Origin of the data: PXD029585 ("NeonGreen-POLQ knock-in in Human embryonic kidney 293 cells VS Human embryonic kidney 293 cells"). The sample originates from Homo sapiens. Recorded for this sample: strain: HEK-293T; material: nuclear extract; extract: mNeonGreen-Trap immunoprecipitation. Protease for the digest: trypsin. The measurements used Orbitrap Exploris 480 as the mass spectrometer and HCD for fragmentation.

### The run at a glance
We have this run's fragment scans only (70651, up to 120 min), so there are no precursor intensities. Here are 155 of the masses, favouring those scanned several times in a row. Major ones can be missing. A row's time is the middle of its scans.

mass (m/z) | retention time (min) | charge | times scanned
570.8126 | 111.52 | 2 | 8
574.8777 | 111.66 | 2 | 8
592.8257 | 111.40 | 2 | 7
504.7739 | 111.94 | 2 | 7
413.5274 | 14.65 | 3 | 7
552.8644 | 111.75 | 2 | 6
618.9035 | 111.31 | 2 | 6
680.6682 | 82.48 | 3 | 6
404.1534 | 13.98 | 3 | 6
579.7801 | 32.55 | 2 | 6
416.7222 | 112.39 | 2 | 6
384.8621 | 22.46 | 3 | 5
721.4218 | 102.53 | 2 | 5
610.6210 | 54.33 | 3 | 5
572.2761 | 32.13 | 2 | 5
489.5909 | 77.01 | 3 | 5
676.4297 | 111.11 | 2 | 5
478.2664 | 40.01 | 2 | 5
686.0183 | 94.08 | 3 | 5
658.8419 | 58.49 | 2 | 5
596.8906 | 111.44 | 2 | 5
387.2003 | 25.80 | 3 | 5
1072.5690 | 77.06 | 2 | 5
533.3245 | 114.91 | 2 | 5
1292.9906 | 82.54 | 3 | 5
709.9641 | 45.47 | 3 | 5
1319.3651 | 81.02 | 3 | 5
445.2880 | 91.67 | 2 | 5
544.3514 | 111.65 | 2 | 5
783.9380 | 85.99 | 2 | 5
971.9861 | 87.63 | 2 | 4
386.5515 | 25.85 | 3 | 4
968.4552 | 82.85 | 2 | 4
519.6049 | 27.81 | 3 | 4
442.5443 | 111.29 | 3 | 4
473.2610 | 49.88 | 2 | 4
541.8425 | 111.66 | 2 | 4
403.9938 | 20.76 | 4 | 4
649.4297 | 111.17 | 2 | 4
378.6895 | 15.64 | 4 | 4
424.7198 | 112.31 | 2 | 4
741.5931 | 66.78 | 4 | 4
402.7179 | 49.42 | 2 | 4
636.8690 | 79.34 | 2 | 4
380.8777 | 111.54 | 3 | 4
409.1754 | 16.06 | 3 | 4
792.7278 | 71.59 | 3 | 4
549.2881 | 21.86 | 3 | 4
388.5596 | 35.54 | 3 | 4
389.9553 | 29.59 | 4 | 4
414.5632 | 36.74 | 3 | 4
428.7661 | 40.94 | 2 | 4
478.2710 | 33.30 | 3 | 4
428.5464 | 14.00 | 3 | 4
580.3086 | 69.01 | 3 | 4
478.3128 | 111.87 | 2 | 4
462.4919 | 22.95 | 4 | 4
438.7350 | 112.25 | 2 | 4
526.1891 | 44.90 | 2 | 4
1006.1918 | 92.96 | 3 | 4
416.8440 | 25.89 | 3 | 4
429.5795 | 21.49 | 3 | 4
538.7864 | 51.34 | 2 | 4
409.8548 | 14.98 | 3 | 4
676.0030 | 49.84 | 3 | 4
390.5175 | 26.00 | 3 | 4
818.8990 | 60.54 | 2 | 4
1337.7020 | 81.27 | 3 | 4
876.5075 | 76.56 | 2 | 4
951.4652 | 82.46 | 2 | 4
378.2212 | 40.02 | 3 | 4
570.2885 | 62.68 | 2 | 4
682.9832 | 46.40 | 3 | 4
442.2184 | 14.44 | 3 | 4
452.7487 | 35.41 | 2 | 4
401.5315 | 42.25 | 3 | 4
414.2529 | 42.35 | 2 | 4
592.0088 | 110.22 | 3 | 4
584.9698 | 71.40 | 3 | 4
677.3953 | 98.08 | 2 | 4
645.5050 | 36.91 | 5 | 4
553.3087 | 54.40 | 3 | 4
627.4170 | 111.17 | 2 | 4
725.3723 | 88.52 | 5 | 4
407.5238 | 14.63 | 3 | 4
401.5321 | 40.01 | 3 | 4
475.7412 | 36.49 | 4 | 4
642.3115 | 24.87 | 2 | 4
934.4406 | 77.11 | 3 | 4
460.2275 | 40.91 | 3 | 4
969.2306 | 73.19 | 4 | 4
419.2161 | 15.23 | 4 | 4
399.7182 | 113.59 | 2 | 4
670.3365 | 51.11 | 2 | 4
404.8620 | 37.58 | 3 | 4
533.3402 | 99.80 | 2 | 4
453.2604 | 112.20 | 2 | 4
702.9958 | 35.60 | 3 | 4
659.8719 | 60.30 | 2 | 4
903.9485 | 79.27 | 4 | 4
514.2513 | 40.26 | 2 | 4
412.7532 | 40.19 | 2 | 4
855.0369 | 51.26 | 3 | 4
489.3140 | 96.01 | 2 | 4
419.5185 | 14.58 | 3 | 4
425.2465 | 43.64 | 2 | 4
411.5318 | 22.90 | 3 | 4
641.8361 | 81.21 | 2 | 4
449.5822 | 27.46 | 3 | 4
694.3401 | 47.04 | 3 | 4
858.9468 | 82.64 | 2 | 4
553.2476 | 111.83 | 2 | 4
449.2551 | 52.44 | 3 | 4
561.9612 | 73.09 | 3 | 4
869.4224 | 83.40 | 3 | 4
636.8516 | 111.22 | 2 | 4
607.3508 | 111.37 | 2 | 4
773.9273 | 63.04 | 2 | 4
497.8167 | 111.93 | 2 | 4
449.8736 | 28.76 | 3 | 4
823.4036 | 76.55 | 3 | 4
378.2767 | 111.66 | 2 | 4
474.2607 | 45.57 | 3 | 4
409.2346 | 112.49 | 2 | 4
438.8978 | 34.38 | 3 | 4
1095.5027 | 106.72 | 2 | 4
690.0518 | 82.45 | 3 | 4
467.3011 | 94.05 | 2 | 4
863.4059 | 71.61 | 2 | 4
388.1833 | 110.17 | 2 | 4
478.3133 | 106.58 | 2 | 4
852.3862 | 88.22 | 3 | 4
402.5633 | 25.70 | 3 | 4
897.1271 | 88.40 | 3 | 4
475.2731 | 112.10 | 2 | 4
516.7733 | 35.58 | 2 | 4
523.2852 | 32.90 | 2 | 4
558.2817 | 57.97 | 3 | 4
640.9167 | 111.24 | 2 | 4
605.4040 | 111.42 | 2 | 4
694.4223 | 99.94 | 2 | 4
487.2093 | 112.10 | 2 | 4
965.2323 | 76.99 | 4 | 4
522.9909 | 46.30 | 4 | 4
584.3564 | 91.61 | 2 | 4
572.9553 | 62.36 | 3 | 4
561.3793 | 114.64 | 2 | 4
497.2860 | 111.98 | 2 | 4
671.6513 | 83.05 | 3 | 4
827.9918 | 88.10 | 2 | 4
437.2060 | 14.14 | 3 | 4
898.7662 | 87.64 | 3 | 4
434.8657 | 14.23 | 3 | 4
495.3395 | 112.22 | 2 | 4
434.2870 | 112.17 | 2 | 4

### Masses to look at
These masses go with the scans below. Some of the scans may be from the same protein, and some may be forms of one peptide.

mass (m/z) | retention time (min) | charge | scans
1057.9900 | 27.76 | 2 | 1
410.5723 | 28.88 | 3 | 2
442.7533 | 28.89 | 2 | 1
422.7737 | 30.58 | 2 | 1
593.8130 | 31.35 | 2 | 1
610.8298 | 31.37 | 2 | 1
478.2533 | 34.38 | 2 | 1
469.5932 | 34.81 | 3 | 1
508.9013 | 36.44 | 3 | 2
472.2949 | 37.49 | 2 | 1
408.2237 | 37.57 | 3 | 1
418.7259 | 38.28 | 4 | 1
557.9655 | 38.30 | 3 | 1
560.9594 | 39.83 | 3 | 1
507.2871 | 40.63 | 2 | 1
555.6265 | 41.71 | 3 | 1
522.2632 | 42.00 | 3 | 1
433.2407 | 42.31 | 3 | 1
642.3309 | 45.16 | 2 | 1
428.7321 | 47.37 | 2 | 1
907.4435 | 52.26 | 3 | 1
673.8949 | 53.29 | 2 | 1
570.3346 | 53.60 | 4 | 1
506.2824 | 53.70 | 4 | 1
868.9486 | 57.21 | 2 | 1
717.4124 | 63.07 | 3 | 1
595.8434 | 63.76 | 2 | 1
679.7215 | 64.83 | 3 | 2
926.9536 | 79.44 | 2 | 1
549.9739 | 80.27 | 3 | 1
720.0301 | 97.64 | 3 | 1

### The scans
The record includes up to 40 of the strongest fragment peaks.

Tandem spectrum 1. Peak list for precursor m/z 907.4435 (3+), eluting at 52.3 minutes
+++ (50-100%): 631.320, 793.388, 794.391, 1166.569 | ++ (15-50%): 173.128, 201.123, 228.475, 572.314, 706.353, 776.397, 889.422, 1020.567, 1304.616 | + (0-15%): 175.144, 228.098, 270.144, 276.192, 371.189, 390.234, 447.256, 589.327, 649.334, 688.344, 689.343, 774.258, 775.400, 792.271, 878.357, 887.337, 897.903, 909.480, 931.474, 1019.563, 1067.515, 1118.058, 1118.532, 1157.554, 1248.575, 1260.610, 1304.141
Assignment: ISSTPTTETIRGIDSDDVQDNSQLK
Confidence in the match: strong, 90%
Lower-ranked matches: -
Matched peaks: {"a_2": 173.128, "b_2": 201.123, "b_3-H2O": 270.144, "b_4-H2O": 371.189, "y_5-NH3": 572.314, "y_5": 589.327, "b_7": 688.344, "y_8": 931.474, "y_19 2+": 1067.515, "y_20 2+": 1118.058, "y_21-H2O 2+": 1157.554, "y_21 2+": 1166.569, "y_11": 1248.575, "y_23 2+": 1260.610, "y_24 2+": 1304.141}

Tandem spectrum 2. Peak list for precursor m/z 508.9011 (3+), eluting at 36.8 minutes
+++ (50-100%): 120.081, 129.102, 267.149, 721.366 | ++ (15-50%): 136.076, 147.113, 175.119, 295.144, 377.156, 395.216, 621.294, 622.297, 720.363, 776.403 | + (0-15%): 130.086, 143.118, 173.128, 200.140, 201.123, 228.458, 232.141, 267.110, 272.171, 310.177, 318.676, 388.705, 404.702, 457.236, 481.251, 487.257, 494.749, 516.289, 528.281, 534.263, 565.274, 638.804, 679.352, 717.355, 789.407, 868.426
Assignment: M(ox)TFSEHPYNNLR
Confidence in the match: very strong, 99%
Lower-ranked matches: -
Matched peaks: {"imm. F": 120.081, "imm. Y": 136.076, "y_1": 175.119, "y_6 2+": 388.705, "y_7 2+": 457.236, "y_4": 516.289, "y_9 2+": 565.274, "y_10 2+": 638.804, "y_5": 679.352, "y_6": 776.403}

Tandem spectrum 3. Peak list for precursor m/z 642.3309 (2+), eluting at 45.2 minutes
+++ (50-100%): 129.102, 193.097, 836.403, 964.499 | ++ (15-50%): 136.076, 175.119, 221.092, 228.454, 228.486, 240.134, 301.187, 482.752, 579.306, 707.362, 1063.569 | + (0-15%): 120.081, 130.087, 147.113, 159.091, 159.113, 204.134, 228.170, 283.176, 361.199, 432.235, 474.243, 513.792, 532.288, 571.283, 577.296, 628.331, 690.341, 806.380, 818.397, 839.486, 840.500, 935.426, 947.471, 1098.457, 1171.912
Assignment: GYVKEQFAWR
Confidence in the match: very strong, 99%
Lower-ranked matches: -
Matched peaks: {"imm. F": 120.081, "imm. Y": 136.076, "imm. W": 159.091, "y_1": 175.119, "a_2": 193.097, "b_2": 221.092, "internal VK": 228.170, "y_2": 361.199, "y_3": 432.235, "y_7-NH3 2+": 474.243, "y_7 2+": 482.752, "y_8 2+": 532.288, "b_5": 577.296, "y_4": 579.306, "y_5-NH3": 690.341, "y_5": 707.362, "y_6-H2O": 818.397, "y_6": 836.403, "y_7-NH3": 947.471, "y_7": 964.499, "y_8": 1063.569}

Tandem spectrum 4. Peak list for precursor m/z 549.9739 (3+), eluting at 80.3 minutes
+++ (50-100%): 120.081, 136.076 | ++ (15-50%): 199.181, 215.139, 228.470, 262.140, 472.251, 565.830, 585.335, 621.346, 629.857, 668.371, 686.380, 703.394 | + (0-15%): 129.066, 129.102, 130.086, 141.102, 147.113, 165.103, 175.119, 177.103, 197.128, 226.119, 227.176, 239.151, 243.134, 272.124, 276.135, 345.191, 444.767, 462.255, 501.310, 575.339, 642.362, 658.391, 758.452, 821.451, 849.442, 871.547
Assignment: ELFQELLTLETRR
Confidence in the match: very strong, 99%
Lower-ranked matches: -
Matched peaks: {"imm. F": 120.081, "y_1": 175.119, "a_2": 215.139, "b_2": 243.134, "y_7 2+": 444.767, "y_8 2+": 501.310, "y_9 2+": 565.830, "y_10-NH3 2+": 621.346, "y_10 2+": 629.857, "y_11 2+": 703.394}

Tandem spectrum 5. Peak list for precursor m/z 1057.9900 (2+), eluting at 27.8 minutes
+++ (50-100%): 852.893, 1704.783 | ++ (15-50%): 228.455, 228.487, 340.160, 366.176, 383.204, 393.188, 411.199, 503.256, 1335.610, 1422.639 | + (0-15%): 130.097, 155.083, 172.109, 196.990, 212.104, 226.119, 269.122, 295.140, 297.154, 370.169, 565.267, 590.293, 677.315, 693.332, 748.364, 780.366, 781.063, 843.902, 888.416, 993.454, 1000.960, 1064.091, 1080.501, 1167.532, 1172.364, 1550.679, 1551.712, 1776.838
Assignment: GGPGAAPGGASPASSSSAASSPSSGR
Confidence in the match: very strong, 99%
Lower-ranked matches: -
Matched peaks: {"internal GP": 155.083, "b_3": 212.104, "internal PGA": 226.119, "b_4": 269.122, "internal PGAA": 297.154, "b_5": 340.160, "internal PGGAS": 370.169, "a_6": 383.204, "b_6-H2O": 393.188, "b_6": 411.199, "y_5": 503.256, "b_8": 565.267, "y_6": 590.293, "y_7": 677.315, "b_10": 693.332, "y_8": 748.364, "b_11": 780.366, "y_20-H2O 2+": 843.902, "y_20 2+": 852.893, "y_21 2+": 888.416, "y_11": 993.454, "y_24 2+": 1000.960, "y_12": 1080.501, "y_13": 1167.532, "y_15": 1335.610, "y_16": 1422.639, "y_18": 1550.679, "y_20": 1704.783}

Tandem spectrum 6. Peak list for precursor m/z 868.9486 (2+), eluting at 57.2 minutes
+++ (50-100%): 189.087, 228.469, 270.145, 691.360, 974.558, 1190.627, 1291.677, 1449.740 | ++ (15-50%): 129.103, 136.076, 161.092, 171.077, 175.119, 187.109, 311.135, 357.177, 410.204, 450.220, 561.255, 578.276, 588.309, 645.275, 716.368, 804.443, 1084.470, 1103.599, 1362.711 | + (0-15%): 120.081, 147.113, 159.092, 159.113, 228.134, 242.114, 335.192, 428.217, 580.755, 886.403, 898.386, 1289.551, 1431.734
Assignment: TSVSATSEGLLLQDTSK
Confidence in the match: very strong, 99%
Lower-ranked matches: -
Matched peaks: {"y_1-H2O": 129.103, "y_1": 147.113, "internal SV-CO": 159.113, "a_2": 161.092, "b_2-H2O": 171.077, "internal SV": 187.109, "b_2": 189.087, "b_3-H2O": 270.145, "y_3": 335.192, "b_4-H2O": 357.177, "b_5-H2O": 428.217, "y_4": 450.220, "y_5-NH3": 561.255, "y_5": 578.276, "y_6": 691.360, "y_14-H2O 2+": 716.368, "y_7": 804.443, "y_9": 974.558, "y_10": 1103.599, "y_11": 1190.627, "y_12": 1291.677, "y_13": 1362.711, "y_14-H2O": 1431.734, "y_14": 1449.740}

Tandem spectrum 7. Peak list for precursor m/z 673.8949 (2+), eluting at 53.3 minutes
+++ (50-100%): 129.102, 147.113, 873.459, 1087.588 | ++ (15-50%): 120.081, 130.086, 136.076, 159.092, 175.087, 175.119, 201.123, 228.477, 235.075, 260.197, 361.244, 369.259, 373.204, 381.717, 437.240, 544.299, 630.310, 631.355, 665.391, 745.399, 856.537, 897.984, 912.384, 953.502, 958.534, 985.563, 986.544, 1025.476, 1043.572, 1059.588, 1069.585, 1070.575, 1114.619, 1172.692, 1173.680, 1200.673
Assignment: RLVFDNQLTIK
Confidence in the match: very strong, 99%
Lower-ranked matches: -
Matched peaks: {"imm. F": 120.081, "y_1-H2O": 129.102, "y_1-NH3": 130.086, "y_1": 147.113, "y_2": 260.197, "y_3": 361.244, "b_3": 369.259, "b_6 2+": 373.204, "b_9 2+": 544.299, "b_5": 631.355, "b_6": 745.399, "b_7": 873.459, "b_8": 986.544, "y_9-H2O": 1059.588, "b_9-H2O": 1069.585, "b_9-NH3": 1070.575, "b_9": 1087.588, "b_10": 1200.673}

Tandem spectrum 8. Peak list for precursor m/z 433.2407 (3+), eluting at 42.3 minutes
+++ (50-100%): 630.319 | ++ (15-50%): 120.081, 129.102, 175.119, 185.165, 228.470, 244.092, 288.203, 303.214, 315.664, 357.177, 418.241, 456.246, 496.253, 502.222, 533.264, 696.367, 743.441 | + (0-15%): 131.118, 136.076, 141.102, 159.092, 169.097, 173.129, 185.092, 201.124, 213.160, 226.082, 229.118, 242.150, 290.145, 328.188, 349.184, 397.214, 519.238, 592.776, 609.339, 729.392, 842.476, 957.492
Assignment: VLQDLVPDDRK
Confidence in the match: very strong, 99%
Lower-ranked matches: -
Matched peaks: {"y_1-H2O": 129.102, "a_2": 185.165, "b_2": 213.160, "y_2": 303.214, "y_5 2+": 315.664, "internal DLV": 328.188, "internal LQD": 357.177, "y_3": 418.241, "b_4": 456.246, "y_4": 533.264, "y_5": 630.319, "y_6": 729.392, "y_7": 842.476, "y_8": 957.492}

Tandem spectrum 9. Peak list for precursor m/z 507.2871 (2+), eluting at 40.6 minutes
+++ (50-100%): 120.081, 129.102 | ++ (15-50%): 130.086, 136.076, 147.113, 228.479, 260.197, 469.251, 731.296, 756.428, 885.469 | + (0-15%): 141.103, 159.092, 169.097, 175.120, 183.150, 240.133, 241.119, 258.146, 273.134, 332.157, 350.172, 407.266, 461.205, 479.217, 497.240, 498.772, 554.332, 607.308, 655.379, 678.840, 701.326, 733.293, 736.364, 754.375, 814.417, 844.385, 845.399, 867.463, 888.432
Assignment: KETTFFLK
Confidence in the match: very strong, 99%
Lower-ranked matches: -
Matched peaks: {"imm. F": 120.081, "y_1-H2O": 129.102, "y_1-NH3": 130.086, "y_1": 147.113, "b_2-H2O": 240.133, "b_2-NH3": 241.119, "b_2": 258.146, "y_2": 260.197, "internal TTF-H2O": 332.157, "internal TTF": 350.172, "y_3": 407.266, "internal ETTF": 479.217, "internal TTFF": 497.240, "p-NH3 2+": 498.772, "y_4": 554.332, "b_5": 607.308, "y_5": 655.379, "b_6-H2O": 736.364, "b_6": 754.375, "y_6": 756.428, "b_7": 867.463, "y_7": 885.469}

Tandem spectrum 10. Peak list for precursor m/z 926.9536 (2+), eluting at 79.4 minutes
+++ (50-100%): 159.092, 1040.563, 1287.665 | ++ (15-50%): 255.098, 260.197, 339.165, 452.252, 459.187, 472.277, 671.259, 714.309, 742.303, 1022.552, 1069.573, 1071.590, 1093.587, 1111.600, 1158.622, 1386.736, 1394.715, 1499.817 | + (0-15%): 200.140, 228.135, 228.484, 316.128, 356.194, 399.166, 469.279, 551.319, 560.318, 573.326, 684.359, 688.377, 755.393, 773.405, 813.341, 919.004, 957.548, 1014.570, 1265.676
Assignment: no confident match

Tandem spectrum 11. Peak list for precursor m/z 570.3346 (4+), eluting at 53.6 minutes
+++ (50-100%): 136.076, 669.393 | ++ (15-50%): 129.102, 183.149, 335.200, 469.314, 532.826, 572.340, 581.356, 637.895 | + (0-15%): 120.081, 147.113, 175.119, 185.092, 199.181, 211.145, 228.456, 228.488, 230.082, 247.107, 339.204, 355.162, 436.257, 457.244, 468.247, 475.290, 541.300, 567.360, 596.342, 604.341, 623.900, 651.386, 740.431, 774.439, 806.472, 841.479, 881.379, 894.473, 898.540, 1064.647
Assignment: KQLVKPEQLPIYTAPPLQSK
Confidence in the match: very strong, 99%
Lower-ranked matches: -
Matched peaks: {"b_2-H2O 2+": 120.081, "y_1-H2O": 129.102, "imm. Y": 136.076, "y_1": 147.113, "internal LP-CO": 183.149, "internal LP": 211.145, "y_6 2+": 335.200, "internal QLP": 339.204, "internal PEQ": 355.162, "internal PPLQ": 436.257, "internal PEQL": 468.247, "b_4": 469.314, "y_4": 475.290, "b_9 2+": 532.826, "y_5": 572.340, "b_10 2+": 581.356, "b_11 2+": 637.895, "y_6-H2O": 651.386, "y_6": 669.393, "y_7": 740.431, "b_7-NH3": 806.472, "y_8": 841.479, "b_9": 1064.647}

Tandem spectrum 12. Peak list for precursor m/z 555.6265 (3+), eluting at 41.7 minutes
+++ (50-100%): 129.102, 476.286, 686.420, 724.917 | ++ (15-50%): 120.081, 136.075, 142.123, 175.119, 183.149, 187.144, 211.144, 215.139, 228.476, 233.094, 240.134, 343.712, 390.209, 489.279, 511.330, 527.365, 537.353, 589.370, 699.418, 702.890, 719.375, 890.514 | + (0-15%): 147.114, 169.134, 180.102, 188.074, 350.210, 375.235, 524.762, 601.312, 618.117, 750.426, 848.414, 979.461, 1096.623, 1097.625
Assignment: MEKEKEGFPITSLR
Confidence in the match: very strong, 99%
Lower-ranked matches: -
Matched peaks: {"imm. F": 120.081, "y_1": 175.119, "a_2": 233.094, "y_6 2+": 343.712, "y_3": 375.235, "y_4": 476.286, "y_5": 589.370, "y_6": 686.420, "y_12 2+": 702.890, "y_8": 890.514, "b_8": 979.461}

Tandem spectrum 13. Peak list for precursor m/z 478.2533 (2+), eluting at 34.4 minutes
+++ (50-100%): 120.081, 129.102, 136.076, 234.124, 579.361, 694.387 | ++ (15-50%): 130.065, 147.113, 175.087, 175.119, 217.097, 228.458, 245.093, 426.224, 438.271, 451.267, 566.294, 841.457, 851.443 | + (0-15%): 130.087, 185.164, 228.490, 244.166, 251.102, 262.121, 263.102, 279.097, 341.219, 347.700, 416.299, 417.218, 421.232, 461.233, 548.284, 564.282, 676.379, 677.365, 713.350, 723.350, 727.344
Assignment: NFDYLRK
Confidence in the match: very strong, 98%
Lower-ranked matches: -
Matched peaks: {"imm. F": 120.081, "y_1-H2O": 129.102, "y_1-NH3": 130.087, "imm. Y": 136.076, "y_1": 147.113, "a_2": 234.124, "b_2-NH3": 245.093, "internal DY-CO": 251.102, "b_2": 262.121, "internal FD": 263.102, "internal DY": 279.097, "y_5 2+": 347.700, "y_3": 416.299, "y_6 2+": 421.232, "internal DYLR": 548.284, "y_4": 579.361, "y_5-H2O": 676.379, "y_5-NH3": 677.365, "y_5": 694.387, "y_6": 841.457}

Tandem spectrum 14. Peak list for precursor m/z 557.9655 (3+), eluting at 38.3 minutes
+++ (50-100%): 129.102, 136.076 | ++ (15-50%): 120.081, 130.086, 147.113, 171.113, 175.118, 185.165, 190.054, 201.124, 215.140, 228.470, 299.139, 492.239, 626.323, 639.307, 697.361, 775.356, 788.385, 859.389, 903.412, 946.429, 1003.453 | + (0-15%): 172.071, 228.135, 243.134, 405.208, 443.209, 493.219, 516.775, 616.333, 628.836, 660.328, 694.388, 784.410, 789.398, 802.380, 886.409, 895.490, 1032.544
Assignment: NGNLQLHTDKGSFLK
Confidence in the match: strong, 90%
Lower-ranked matches: -
Matched peaks: {"imm. F": 120.081, "y_1-H2O": 129.102, "y_1-NH3": 130.086, "y_1": 147.113, "b_2": 172.071, "y_9 2+": 516.775, "y_11-NH3 2+": 628.836, "y_8": 895.490, "y_9": 1032.544}
Likely also present: LGSGYFSSNGK, 2+, precursor 558.77. Ions: b_2 171.113, y_4 405.208, y_5 492.239, y_6 639.307, y_8 859.389, y_9 946.429

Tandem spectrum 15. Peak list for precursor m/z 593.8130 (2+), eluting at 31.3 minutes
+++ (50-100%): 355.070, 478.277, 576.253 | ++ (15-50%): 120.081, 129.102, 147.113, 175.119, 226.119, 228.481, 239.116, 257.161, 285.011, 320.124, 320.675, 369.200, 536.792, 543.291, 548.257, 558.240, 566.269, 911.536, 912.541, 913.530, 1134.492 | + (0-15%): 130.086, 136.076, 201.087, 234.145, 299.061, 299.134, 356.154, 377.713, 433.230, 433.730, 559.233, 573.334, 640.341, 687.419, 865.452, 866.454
Assignment: NPQSYHLLSK
Confidence in the match: moderate, 65%
Lower-ranked matches: -
Matched peaks: {"y_1-H2O": 129.102, "y_1-NH3": 130.086, "imm. Y": 136.076, "y_1": 147.113, "y_2": 234.145, "y_9 2+": 536.792}
Likely also present: RKEEPPQPQLANGALK, 3+, precursor 592.66. Ions: b_4 543.291, y_6 573.334, b_5 640.341, b_7 865.452, y_9 911.536

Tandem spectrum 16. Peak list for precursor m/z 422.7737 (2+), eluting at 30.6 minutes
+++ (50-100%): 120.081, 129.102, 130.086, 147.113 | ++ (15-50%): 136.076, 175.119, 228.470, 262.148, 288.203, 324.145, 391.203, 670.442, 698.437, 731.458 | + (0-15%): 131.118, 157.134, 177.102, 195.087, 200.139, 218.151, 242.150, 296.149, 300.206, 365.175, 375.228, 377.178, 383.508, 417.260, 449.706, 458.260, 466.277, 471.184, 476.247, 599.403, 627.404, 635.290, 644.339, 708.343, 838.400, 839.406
Assignment: LFRPLAK
Confidence in the match: strong, 90%
Lower-ranked matches: -
Matched peaks: {"imm. F": 120.081, "y_1-H2O": 129.102, "y_1-NH3": 130.086, "y_1": 147.113, "y_2-H2O": 200.139, "y_2": 218.151, "b_3": 417.260, "a_5": 599.403, "b_5": 627.404, "a_6": 670.442, "b_6": 698.437, "y_6": 731.458}

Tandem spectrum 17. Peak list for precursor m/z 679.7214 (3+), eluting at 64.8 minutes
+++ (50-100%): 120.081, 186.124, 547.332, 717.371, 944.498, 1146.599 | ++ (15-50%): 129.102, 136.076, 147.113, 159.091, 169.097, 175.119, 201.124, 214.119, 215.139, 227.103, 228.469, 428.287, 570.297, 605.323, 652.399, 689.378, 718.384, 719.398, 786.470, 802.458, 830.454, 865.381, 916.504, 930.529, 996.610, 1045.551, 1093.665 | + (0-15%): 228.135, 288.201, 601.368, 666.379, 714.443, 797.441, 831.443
Assignment: RSSPAAFINPPIGTVTPALK
Confidence in the match: strong, 90%
Lower-ranked matches: -
Matched peaks: {"imm. F": 120.081, "y_1-H2O": 129.102, "y_1": 147.113, "internal PA": 169.097, "internal TV": 201.124, "internal IN": 228.135, "y_4": 428.287, "y_11 2+": 547.332, "b_6": 570.297, "a_7": 689.378, "b_7": 717.371, "y_8": 786.470, "a_8": 802.458, "b_8": 830.454, "a_9": 916.504, "b_9": 944.498, "y_10": 996.610, "y_11": 1093.665}
Likely also present: NVTDTDILALER, 2+, precursor 680.36. Ions: y_1 175.119, b_2 214.119, y_5 601.368, y_8 930.529, y_9 1045.551, y_10 1146.599

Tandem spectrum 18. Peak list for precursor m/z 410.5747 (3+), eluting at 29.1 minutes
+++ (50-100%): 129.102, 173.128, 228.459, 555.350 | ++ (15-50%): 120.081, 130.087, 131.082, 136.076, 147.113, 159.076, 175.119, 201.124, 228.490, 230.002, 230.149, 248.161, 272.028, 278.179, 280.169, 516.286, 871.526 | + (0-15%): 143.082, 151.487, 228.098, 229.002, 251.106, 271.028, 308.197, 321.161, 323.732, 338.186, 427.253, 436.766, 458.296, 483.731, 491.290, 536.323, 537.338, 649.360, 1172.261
Assignment: GTSISTKPPLTK
Confidence in the match: very strong, 99%
Lower-ranked matches: -
Matched peaks: {"y_1-H2O": 129.102, "y_1-NH3": 130.087, "a_2": 131.082, "y_1": 147.113, "b_2": 159.076, "b_3-H2O": 228.098, "y_2-H2O": 230.149, "y_2": 248.161, "y_5 2+": 278.179, "internal PPL": 308.197, "b_7 2+": 338.186, "y_4": 458.296, "y_10 2+": 536.323, "y_5-H2O": 537.338, "y_5": 555.350, "y_8": 871.526}

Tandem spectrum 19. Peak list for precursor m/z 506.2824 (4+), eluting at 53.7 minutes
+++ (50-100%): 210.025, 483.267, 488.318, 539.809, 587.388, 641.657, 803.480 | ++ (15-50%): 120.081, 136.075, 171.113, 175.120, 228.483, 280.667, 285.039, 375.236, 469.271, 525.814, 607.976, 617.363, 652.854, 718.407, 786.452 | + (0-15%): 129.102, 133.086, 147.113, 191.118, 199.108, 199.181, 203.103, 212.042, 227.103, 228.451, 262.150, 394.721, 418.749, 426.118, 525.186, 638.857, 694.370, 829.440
Assignment: RRQQPGIELPETELSLR
Confidence in the match: very strong, 99%
Lower-ranked matches: -
Matched peaks: {"y_1": 175.120, "y_3": 375.236, "b_7 2+": 418.749, "b_8 2+": 483.267, "y_4": 488.318, "b_9 2+": 539.809, "y_5": 617.363, "b_11 2+": 652.854, "b_12-H2O 2+": 694.370, "y_6": 718.407, "y_7-H2O": 829.440}

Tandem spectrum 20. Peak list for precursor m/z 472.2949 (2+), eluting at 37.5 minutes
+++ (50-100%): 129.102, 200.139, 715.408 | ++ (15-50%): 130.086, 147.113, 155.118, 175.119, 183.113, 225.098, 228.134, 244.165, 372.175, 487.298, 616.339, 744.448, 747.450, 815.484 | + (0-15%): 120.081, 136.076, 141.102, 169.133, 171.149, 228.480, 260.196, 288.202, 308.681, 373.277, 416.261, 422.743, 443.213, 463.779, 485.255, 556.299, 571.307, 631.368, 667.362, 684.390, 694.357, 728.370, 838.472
Assignment: KAIEELLK
Confidence in the match: very strong, 99%
Lower-ranked matches: -
Matched peaks: {"y_1-H2O": 129.102, "y_1-NH3": 130.086, "y_1": 147.113, "b_2-NH3": 183.113, "b_2": 200.139, "y_2": 260.196, "internal IEE": 372.175, "y_3": 373.277, "internal AIEE": 443.213, "p-NH3 2+": 463.779, "internal IEEL": 485.255, "b_5": 571.307, "y_5": 631.368, "b_6-NH3": 667.362, "b_6": 684.390, "y_6": 744.448, "y_7": 815.484}

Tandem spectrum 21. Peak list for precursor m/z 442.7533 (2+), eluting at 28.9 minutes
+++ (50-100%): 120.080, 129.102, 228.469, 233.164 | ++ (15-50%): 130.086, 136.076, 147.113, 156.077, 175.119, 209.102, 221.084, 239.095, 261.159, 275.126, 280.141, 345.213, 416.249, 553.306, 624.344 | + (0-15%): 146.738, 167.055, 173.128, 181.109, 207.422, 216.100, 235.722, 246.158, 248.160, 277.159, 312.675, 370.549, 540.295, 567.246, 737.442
Assignment: FLAHAPTK
Confidence in the match: very strong, 99%
Lower-ranked matches: -
Matched peaks: {"imm. F": 120.080, "y_1-H2O": 129.102, "y_1-NH3": 130.086, "y_1": 147.113, "internal AH-CO": 181.109, "internal AH": 209.102, "a_2": 233.164, "y_2": 248.160, "b_2": 261.159, "y_5 2+": 277.159, "internal AHA": 280.141, "y_6 2+": 312.675, "y_3": 345.213, "y_4": 416.249, "b_5": 540.295, "y_5": 553.306, "y_6": 624.344}

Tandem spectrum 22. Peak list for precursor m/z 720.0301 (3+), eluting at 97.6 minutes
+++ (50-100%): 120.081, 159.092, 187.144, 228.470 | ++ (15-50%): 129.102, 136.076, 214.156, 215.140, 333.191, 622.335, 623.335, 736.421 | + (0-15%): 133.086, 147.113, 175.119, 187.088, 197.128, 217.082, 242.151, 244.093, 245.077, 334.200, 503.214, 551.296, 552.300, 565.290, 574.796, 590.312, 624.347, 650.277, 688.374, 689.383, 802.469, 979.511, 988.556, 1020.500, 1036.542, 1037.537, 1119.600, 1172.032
Assignment: QLFPEFEFMWLVDEAKK with an M+1 precursor
Confidence in the match: strong, 90%
Lower-ranked matches: -
Matched peaks: {"imm. F": 120.081, "y_1-H2O": 129.102, "y_1": 147.113, "imm. W": 159.092, "a_2": 214.156, "b_2": 242.151, "internal PEFE": 503.214, "y_9-H2O 2+": 551.296, "y_5": 590.312, "y_6": 689.383, "y_7": 802.469, "y_8": 988.556, "b_8-H2O": 1020.500, "y_9": 1119.600}

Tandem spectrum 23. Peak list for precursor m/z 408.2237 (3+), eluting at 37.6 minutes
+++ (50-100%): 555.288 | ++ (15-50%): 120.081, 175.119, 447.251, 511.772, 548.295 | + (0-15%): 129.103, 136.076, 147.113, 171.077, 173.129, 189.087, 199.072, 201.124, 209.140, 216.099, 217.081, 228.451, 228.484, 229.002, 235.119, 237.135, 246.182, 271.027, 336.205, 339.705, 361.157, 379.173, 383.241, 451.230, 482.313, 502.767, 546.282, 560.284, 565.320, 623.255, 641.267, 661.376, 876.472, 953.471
Assignment: LSESQLSFRR
Confidence in the match: very strong, 99%
Lower-ranked matches: -
Matched peaks: {"imm. F": 120.081, "a_2": 173.129, "y_1": 175.119, "internal SE-CO": 189.087, "internal SE-H2O": 199.072, "b_2": 201.124, "internal SQ": 216.099, "internal SE": 217.081, "y_5 2+": 339.705, "y_7 2+": 447.251, "y_8-H2O 2+": 502.767, "y_8 2+": 511.772, "y_9-H2O 2+": 546.282, "y_4-NH3": 548.295, "y_9 2+": 555.288, "y_4": 565.320, "y_5-NH3": 661.376, "y_7-NH3": 876.472}

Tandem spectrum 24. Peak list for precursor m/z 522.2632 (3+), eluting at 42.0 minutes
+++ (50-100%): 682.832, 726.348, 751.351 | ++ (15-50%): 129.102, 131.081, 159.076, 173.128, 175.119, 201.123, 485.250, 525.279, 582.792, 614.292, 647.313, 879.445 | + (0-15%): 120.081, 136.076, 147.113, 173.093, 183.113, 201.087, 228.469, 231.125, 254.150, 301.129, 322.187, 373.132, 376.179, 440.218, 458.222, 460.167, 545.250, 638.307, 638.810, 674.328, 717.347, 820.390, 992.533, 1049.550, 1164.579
Assignment: ISAEDGLKHEYFR
Confidence in the match: very strong, 99%
Lower-ranked matches: -
Matched peaks: {"imm. F": 120.081, "internal SA-CO": 131.081, "imm. Y": 136.076, "internal SA": 159.076, "internal AE-CO": 173.093, "a_2": 173.128, "y_1": 175.119, "b_2-H2O": 183.113, "internal AE": 201.087, "b_2": 201.123, "b_3-H2O": 254.150, "y_2": 322.187, "internal AEDG": 373.132, "y_5 2+": 376.179, "y_3": 485.250, "y_8 2+": 525.279, "y_9 2+": 582.792, "y_4": 614.292, "y_10-H2O 2+": 638.307, "y_10-H2O 2+ M+1": 638.810, "y_10 2+": 647.313, "y_11 2+": 682.832, "y_12-H2O 2+": 717.347, "y_12 2+": 726.348, "y_5": 751.351, "y_6": 879.445, "y_7": 992.533, "y_8": 1049.550, "y_9": 1164.579}

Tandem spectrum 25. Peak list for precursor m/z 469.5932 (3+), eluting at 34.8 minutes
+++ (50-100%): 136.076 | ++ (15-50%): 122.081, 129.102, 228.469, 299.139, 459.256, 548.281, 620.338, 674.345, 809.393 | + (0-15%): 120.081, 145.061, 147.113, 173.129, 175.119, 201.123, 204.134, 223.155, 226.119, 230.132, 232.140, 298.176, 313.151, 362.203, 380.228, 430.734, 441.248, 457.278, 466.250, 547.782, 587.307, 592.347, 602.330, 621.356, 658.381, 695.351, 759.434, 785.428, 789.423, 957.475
Assignment: KAGSLYLSGAPGTGK
Confidence in the match: very strong, 99%
Lower-ranked matches: -
Matched peaks: {"b_3-H2O 2+": 120.081, "y_1-H2O": 129.102, "imm. Y": 136.076, "internal GS": 145.061, "y_1": 147.113, "internal SL-CO": 173.129, "internal SL": 201.123, "y_2": 204.134, "internal GAP": 226.119, "y_5 2+": 230.132, "internal SGAP": 313.151, "y_4": 362.203, "b_9-NH3 2+": 430.734, "y_5-H2O": 441.248, "b_5": 457.278, "y_5": 459.256, "b_10-NH3 2+": 466.250, "y_7": 587.307, "a_6": 592.347, "b_13 2+": 602.330, "b_6": 620.338, "y_8": 674.345}

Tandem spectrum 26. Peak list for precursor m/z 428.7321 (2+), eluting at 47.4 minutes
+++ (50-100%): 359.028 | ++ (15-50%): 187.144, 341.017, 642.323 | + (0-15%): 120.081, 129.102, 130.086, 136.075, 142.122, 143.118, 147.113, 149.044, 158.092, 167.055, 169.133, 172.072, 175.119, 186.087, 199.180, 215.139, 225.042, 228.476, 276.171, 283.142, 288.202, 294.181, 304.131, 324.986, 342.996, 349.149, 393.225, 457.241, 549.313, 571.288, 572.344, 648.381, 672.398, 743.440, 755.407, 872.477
Assignment: TLANYFK
Confidence in the match: very strong, 99%
Lower-ranked matches: -
Matched peaks: {"imm. F": 120.081, "y_1-H2O": 129.102, "y_1-NH3": 130.086, "imm. Y": 136.075, "y_1": 147.113, "a_2": 187.144, "b_2": 215.139, "y_2-H2O": 276.171, "y_2": 294.181, "internal ANY": 349.149, "y_3": 457.241, "y_4": 571.288, "y_5": 642.323, "y_6": 755.407}

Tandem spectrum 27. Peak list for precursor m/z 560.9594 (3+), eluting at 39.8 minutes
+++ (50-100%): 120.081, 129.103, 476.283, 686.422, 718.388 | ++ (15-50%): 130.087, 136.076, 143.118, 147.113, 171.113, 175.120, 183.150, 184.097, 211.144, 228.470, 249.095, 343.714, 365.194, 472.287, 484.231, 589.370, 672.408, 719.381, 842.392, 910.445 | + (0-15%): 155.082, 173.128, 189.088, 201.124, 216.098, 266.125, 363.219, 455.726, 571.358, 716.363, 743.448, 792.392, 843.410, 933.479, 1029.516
Relative to scan 12, the neutral mass is about 16.00 Da heavier. The peaks in common include scan 12's y_1, y_4, y_5, y_6 and y_6 2+.
Assignment: M(ox)EKEKEGFPITSLR
Confidence in the match: strong, 90%
Lower-ranked matches: -
Matched peaks: {"imm. F": 120.081, "y_1": 175.120, "y_6 2+": 343.714, "y_4": 476.283, "y_5-H2O": 571.358, "y_5": 589.370, "y_6": 686.422}

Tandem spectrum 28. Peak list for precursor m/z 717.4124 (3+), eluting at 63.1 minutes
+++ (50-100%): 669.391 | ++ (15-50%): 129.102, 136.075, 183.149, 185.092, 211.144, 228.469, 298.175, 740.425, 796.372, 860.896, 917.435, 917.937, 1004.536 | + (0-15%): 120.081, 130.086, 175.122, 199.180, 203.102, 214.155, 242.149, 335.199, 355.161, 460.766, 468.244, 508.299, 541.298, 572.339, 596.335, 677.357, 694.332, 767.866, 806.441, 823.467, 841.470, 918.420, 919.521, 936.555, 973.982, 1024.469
Compared with scan 11, the neutral mass is about 128.09 Da lighter. The peaks in common include scan 11's y_5, y_6, y_6 2+, y_7 and y_8. Moved by the same mass: scan 11's b_9 to 936.555 (b_8 here).
Assignment: QLVKPEQLPIYTAPPLQSK
Confidence in the match: strong, 90%
Lower-ranked matches: -
Matched peaks: {"y_1-H2O": 129.102, "y_1-NH3": 130.086, "imm. Y": 136.075, "internal LP-CO": 183.149, "internal LP": 211.144, "a_2": 214.155, "b_2": 242.149, "y_6 2+": 335.199, "internal PEQ": 355.161, "internal PEQL": 468.244, "b_9-H2O 2+": 508.299, "y_5": 572.339, "y_6": 669.391, "y_7": 740.425, "b_7-NH3": 806.441, "b_7": 823.467, "y_8": 841.470, "b_8-NH3": 919.521, "b_8": 936.555, "y_9": 1004.536}

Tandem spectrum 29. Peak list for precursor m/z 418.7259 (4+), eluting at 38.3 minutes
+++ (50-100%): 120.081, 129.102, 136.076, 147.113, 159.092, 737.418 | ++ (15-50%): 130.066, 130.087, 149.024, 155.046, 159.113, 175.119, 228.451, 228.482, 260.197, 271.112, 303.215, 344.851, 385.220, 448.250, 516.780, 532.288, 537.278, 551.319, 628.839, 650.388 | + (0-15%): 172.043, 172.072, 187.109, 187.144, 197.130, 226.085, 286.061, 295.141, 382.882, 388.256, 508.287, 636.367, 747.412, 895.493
The same neutral mass as scan 14, at another charge and at about the same time. Shared peaks include scan 14's b_2, y_1, y_8 and y_9 2+.
Assignment: NGNLQLHTDKGSFLK
Confidence in the match: strong, 90%
Lower-ranked matches: -
Matched peaks: {"imm. F": 120.081, "y_1-H2O": 129.102, "y_1-NH3": 130.087, "y_1": 147.113, "b_2-NH3": 155.046, "b_2": 172.072, "y_2": 260.197, "y_9 3+": 344.851, "y_8 2+": 448.250, "y_9 2+": 516.780, "y_5": 551.319, "y_11-NH3 2+": 628.839, "y_8": 895.493}

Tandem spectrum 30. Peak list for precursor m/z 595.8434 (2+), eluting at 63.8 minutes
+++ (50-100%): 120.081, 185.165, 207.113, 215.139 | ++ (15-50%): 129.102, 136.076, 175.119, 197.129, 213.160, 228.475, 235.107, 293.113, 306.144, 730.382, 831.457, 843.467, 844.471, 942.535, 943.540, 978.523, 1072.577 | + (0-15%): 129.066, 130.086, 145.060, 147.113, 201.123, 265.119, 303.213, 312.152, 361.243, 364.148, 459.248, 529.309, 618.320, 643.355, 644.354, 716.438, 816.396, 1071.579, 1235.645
Against scan 7, this peptide measures about 156.10 Da lighter. Shared peaks include that scan's y_1 and y_3. Shifted by that mass: that scan's b_3 to 213.160 (b_2 here).
Assignment: LVFDNQLTIK
Confidence in the match: very strong, 99%
Lower-ranked matches: -
Matched peaks: {"imm. F": 120.081, "y_1-H2O": 129.102, "y_1-NH3": 130.086, "y_1": 147.113, "a_2": 185.165, "b_2": 213.160, "y_3": 361.243, "y_7": 831.457, "y_8": 978.523}

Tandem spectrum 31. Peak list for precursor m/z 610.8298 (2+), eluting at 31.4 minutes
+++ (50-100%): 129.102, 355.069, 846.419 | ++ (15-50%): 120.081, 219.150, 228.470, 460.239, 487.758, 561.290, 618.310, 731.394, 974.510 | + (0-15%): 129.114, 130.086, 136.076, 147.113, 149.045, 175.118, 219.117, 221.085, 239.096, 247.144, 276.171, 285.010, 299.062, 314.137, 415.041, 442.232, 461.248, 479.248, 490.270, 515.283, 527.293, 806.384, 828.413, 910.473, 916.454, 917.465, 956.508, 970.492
Assignment: VFKDLGTPSEK
Confidence in the match: very strong, 99%
Lower-ranked matches: -
Matched peaks: {"imm. F": 120.081, "y_1-H2O": 129.102, "y_1-NH3": 130.086, "y_1": 147.113, "a_2": 219.150, "b_2": 247.144, "internal FK": 276.171, "internal PSE": 314.137, "y_4-H2O": 442.232, "y_4": 460.239, "y_9-NH3 2+": 479.248, "y_9 2+": 487.758, "b_4": 490.270, "y_5": 561.290, "y_6": 618.310, "y_7": 731.394, "y_8-H2O": 828.413, "y_8": 846.419, "y_9-H2O": 956.508, "y_9": 974.510}

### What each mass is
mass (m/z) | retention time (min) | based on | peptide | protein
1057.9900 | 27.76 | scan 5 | GGPGAAPGGASPASSSSAASSPSSGR | KLF16
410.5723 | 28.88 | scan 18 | GTSISTKPPLTK | RFC4
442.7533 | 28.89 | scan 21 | FLAHAPTK | RP9
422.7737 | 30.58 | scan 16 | LFRPLAK | CERS1
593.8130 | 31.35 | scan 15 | NPQSYHLLSK (uncertain) | ABHD18, if the peptide is right
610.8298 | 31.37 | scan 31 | VFKDLGTPSEK | CDK11B
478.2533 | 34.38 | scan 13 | NFDYLRK | TMEM126B
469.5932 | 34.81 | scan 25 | KAGSLYLSGAPGTGK | CDC6
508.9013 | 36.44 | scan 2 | M(ox)TFSEHPYNNLR | CDK11B (or a close relative)
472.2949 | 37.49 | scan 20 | KAIEELLK | POLR1D
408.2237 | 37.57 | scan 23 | LSESQLSFRR | RBM14
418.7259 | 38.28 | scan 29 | NGNLQLHTDKGSFLK | ATAD5
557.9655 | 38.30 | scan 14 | NGNLQLHTDKGSFLK | ATAD5
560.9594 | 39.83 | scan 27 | M(ox)EKEKEGFPITSLR | CDK11B (or a close relative)
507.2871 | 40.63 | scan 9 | KETTFFLK | ATAD5
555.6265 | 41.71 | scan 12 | MEKEKEGFPITSLR | CDK11B (or a close relative)
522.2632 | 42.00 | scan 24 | ISAEDGLKHEYFR | CDK11B (or a close relative)
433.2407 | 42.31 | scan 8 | VLQDLVPDDRK | ZNF512
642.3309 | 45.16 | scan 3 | GYVKEQFAWR | RPS10
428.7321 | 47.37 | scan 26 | TLANYFK | ATAD5
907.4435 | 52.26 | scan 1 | ISSTPTTETIRGIDSDDVQDNSQLK | ATAD5
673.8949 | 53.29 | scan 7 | RLVFDNQLTIK | CDC6
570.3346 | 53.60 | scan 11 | KQLVKPEQLPIYTAPPLQSK | APOOL
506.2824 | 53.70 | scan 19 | RRQQPGIELPETELSLR | ZNF512
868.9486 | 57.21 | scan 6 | TSVSATSEGLLLQDTSK | ABHD18
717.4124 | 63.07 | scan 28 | QLVKPEQLPIYTAPPLQSK | APOOL
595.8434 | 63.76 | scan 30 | LVFDNQLTIK | CDC6
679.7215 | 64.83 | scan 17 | RSSPAAFINPPIGTVTPALK | POLDIP3
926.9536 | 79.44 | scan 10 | unlabelled | -
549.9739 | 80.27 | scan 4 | ELFQELLTLETRR | DIRAS1
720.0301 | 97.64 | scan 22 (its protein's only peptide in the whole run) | QLFPEFEFMWLVDEAKK with an M+1 precursor | ADCK1 (rests on one peptide)

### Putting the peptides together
- Scans 1, 9, 14, 26 and 29: 4 peptides of ATPase family AAA domain-containing protein 5 (ATAD5, Q96QE3). These scans cover residues 458-472, 503-510, 600-624 and 1236-1242 of its 1844 residues.
- Scans 2, 12, 24, 27 and 31: 4 peptides of Cyclin-dependent kinase 11B (CDK11B, P21127). These scans cover residues 471-484, 650-660, 674-685 and 712-724 of its 795 residues. 3 of the peptides could also come from a close relative.
- Scans 7, 25 and 30: 3 peptides of Cell division control protein 6 homolog (CDC6, Q99741). These scans cover residues 95-105 and 194-208 of its 560 residues.
- Scans 8 and 19: 2 peptides of Zinc finger protein 512 (ZNF512, Q96ME7). These scans cover residues 367-377 and 506-522 of its 567 residues.
- Scans 11 and 28: 2 peptides of MICOS complex subunit MIC27 (APOOL, Q6UXV4). These scans cover residues 33-52 of its 268 residues.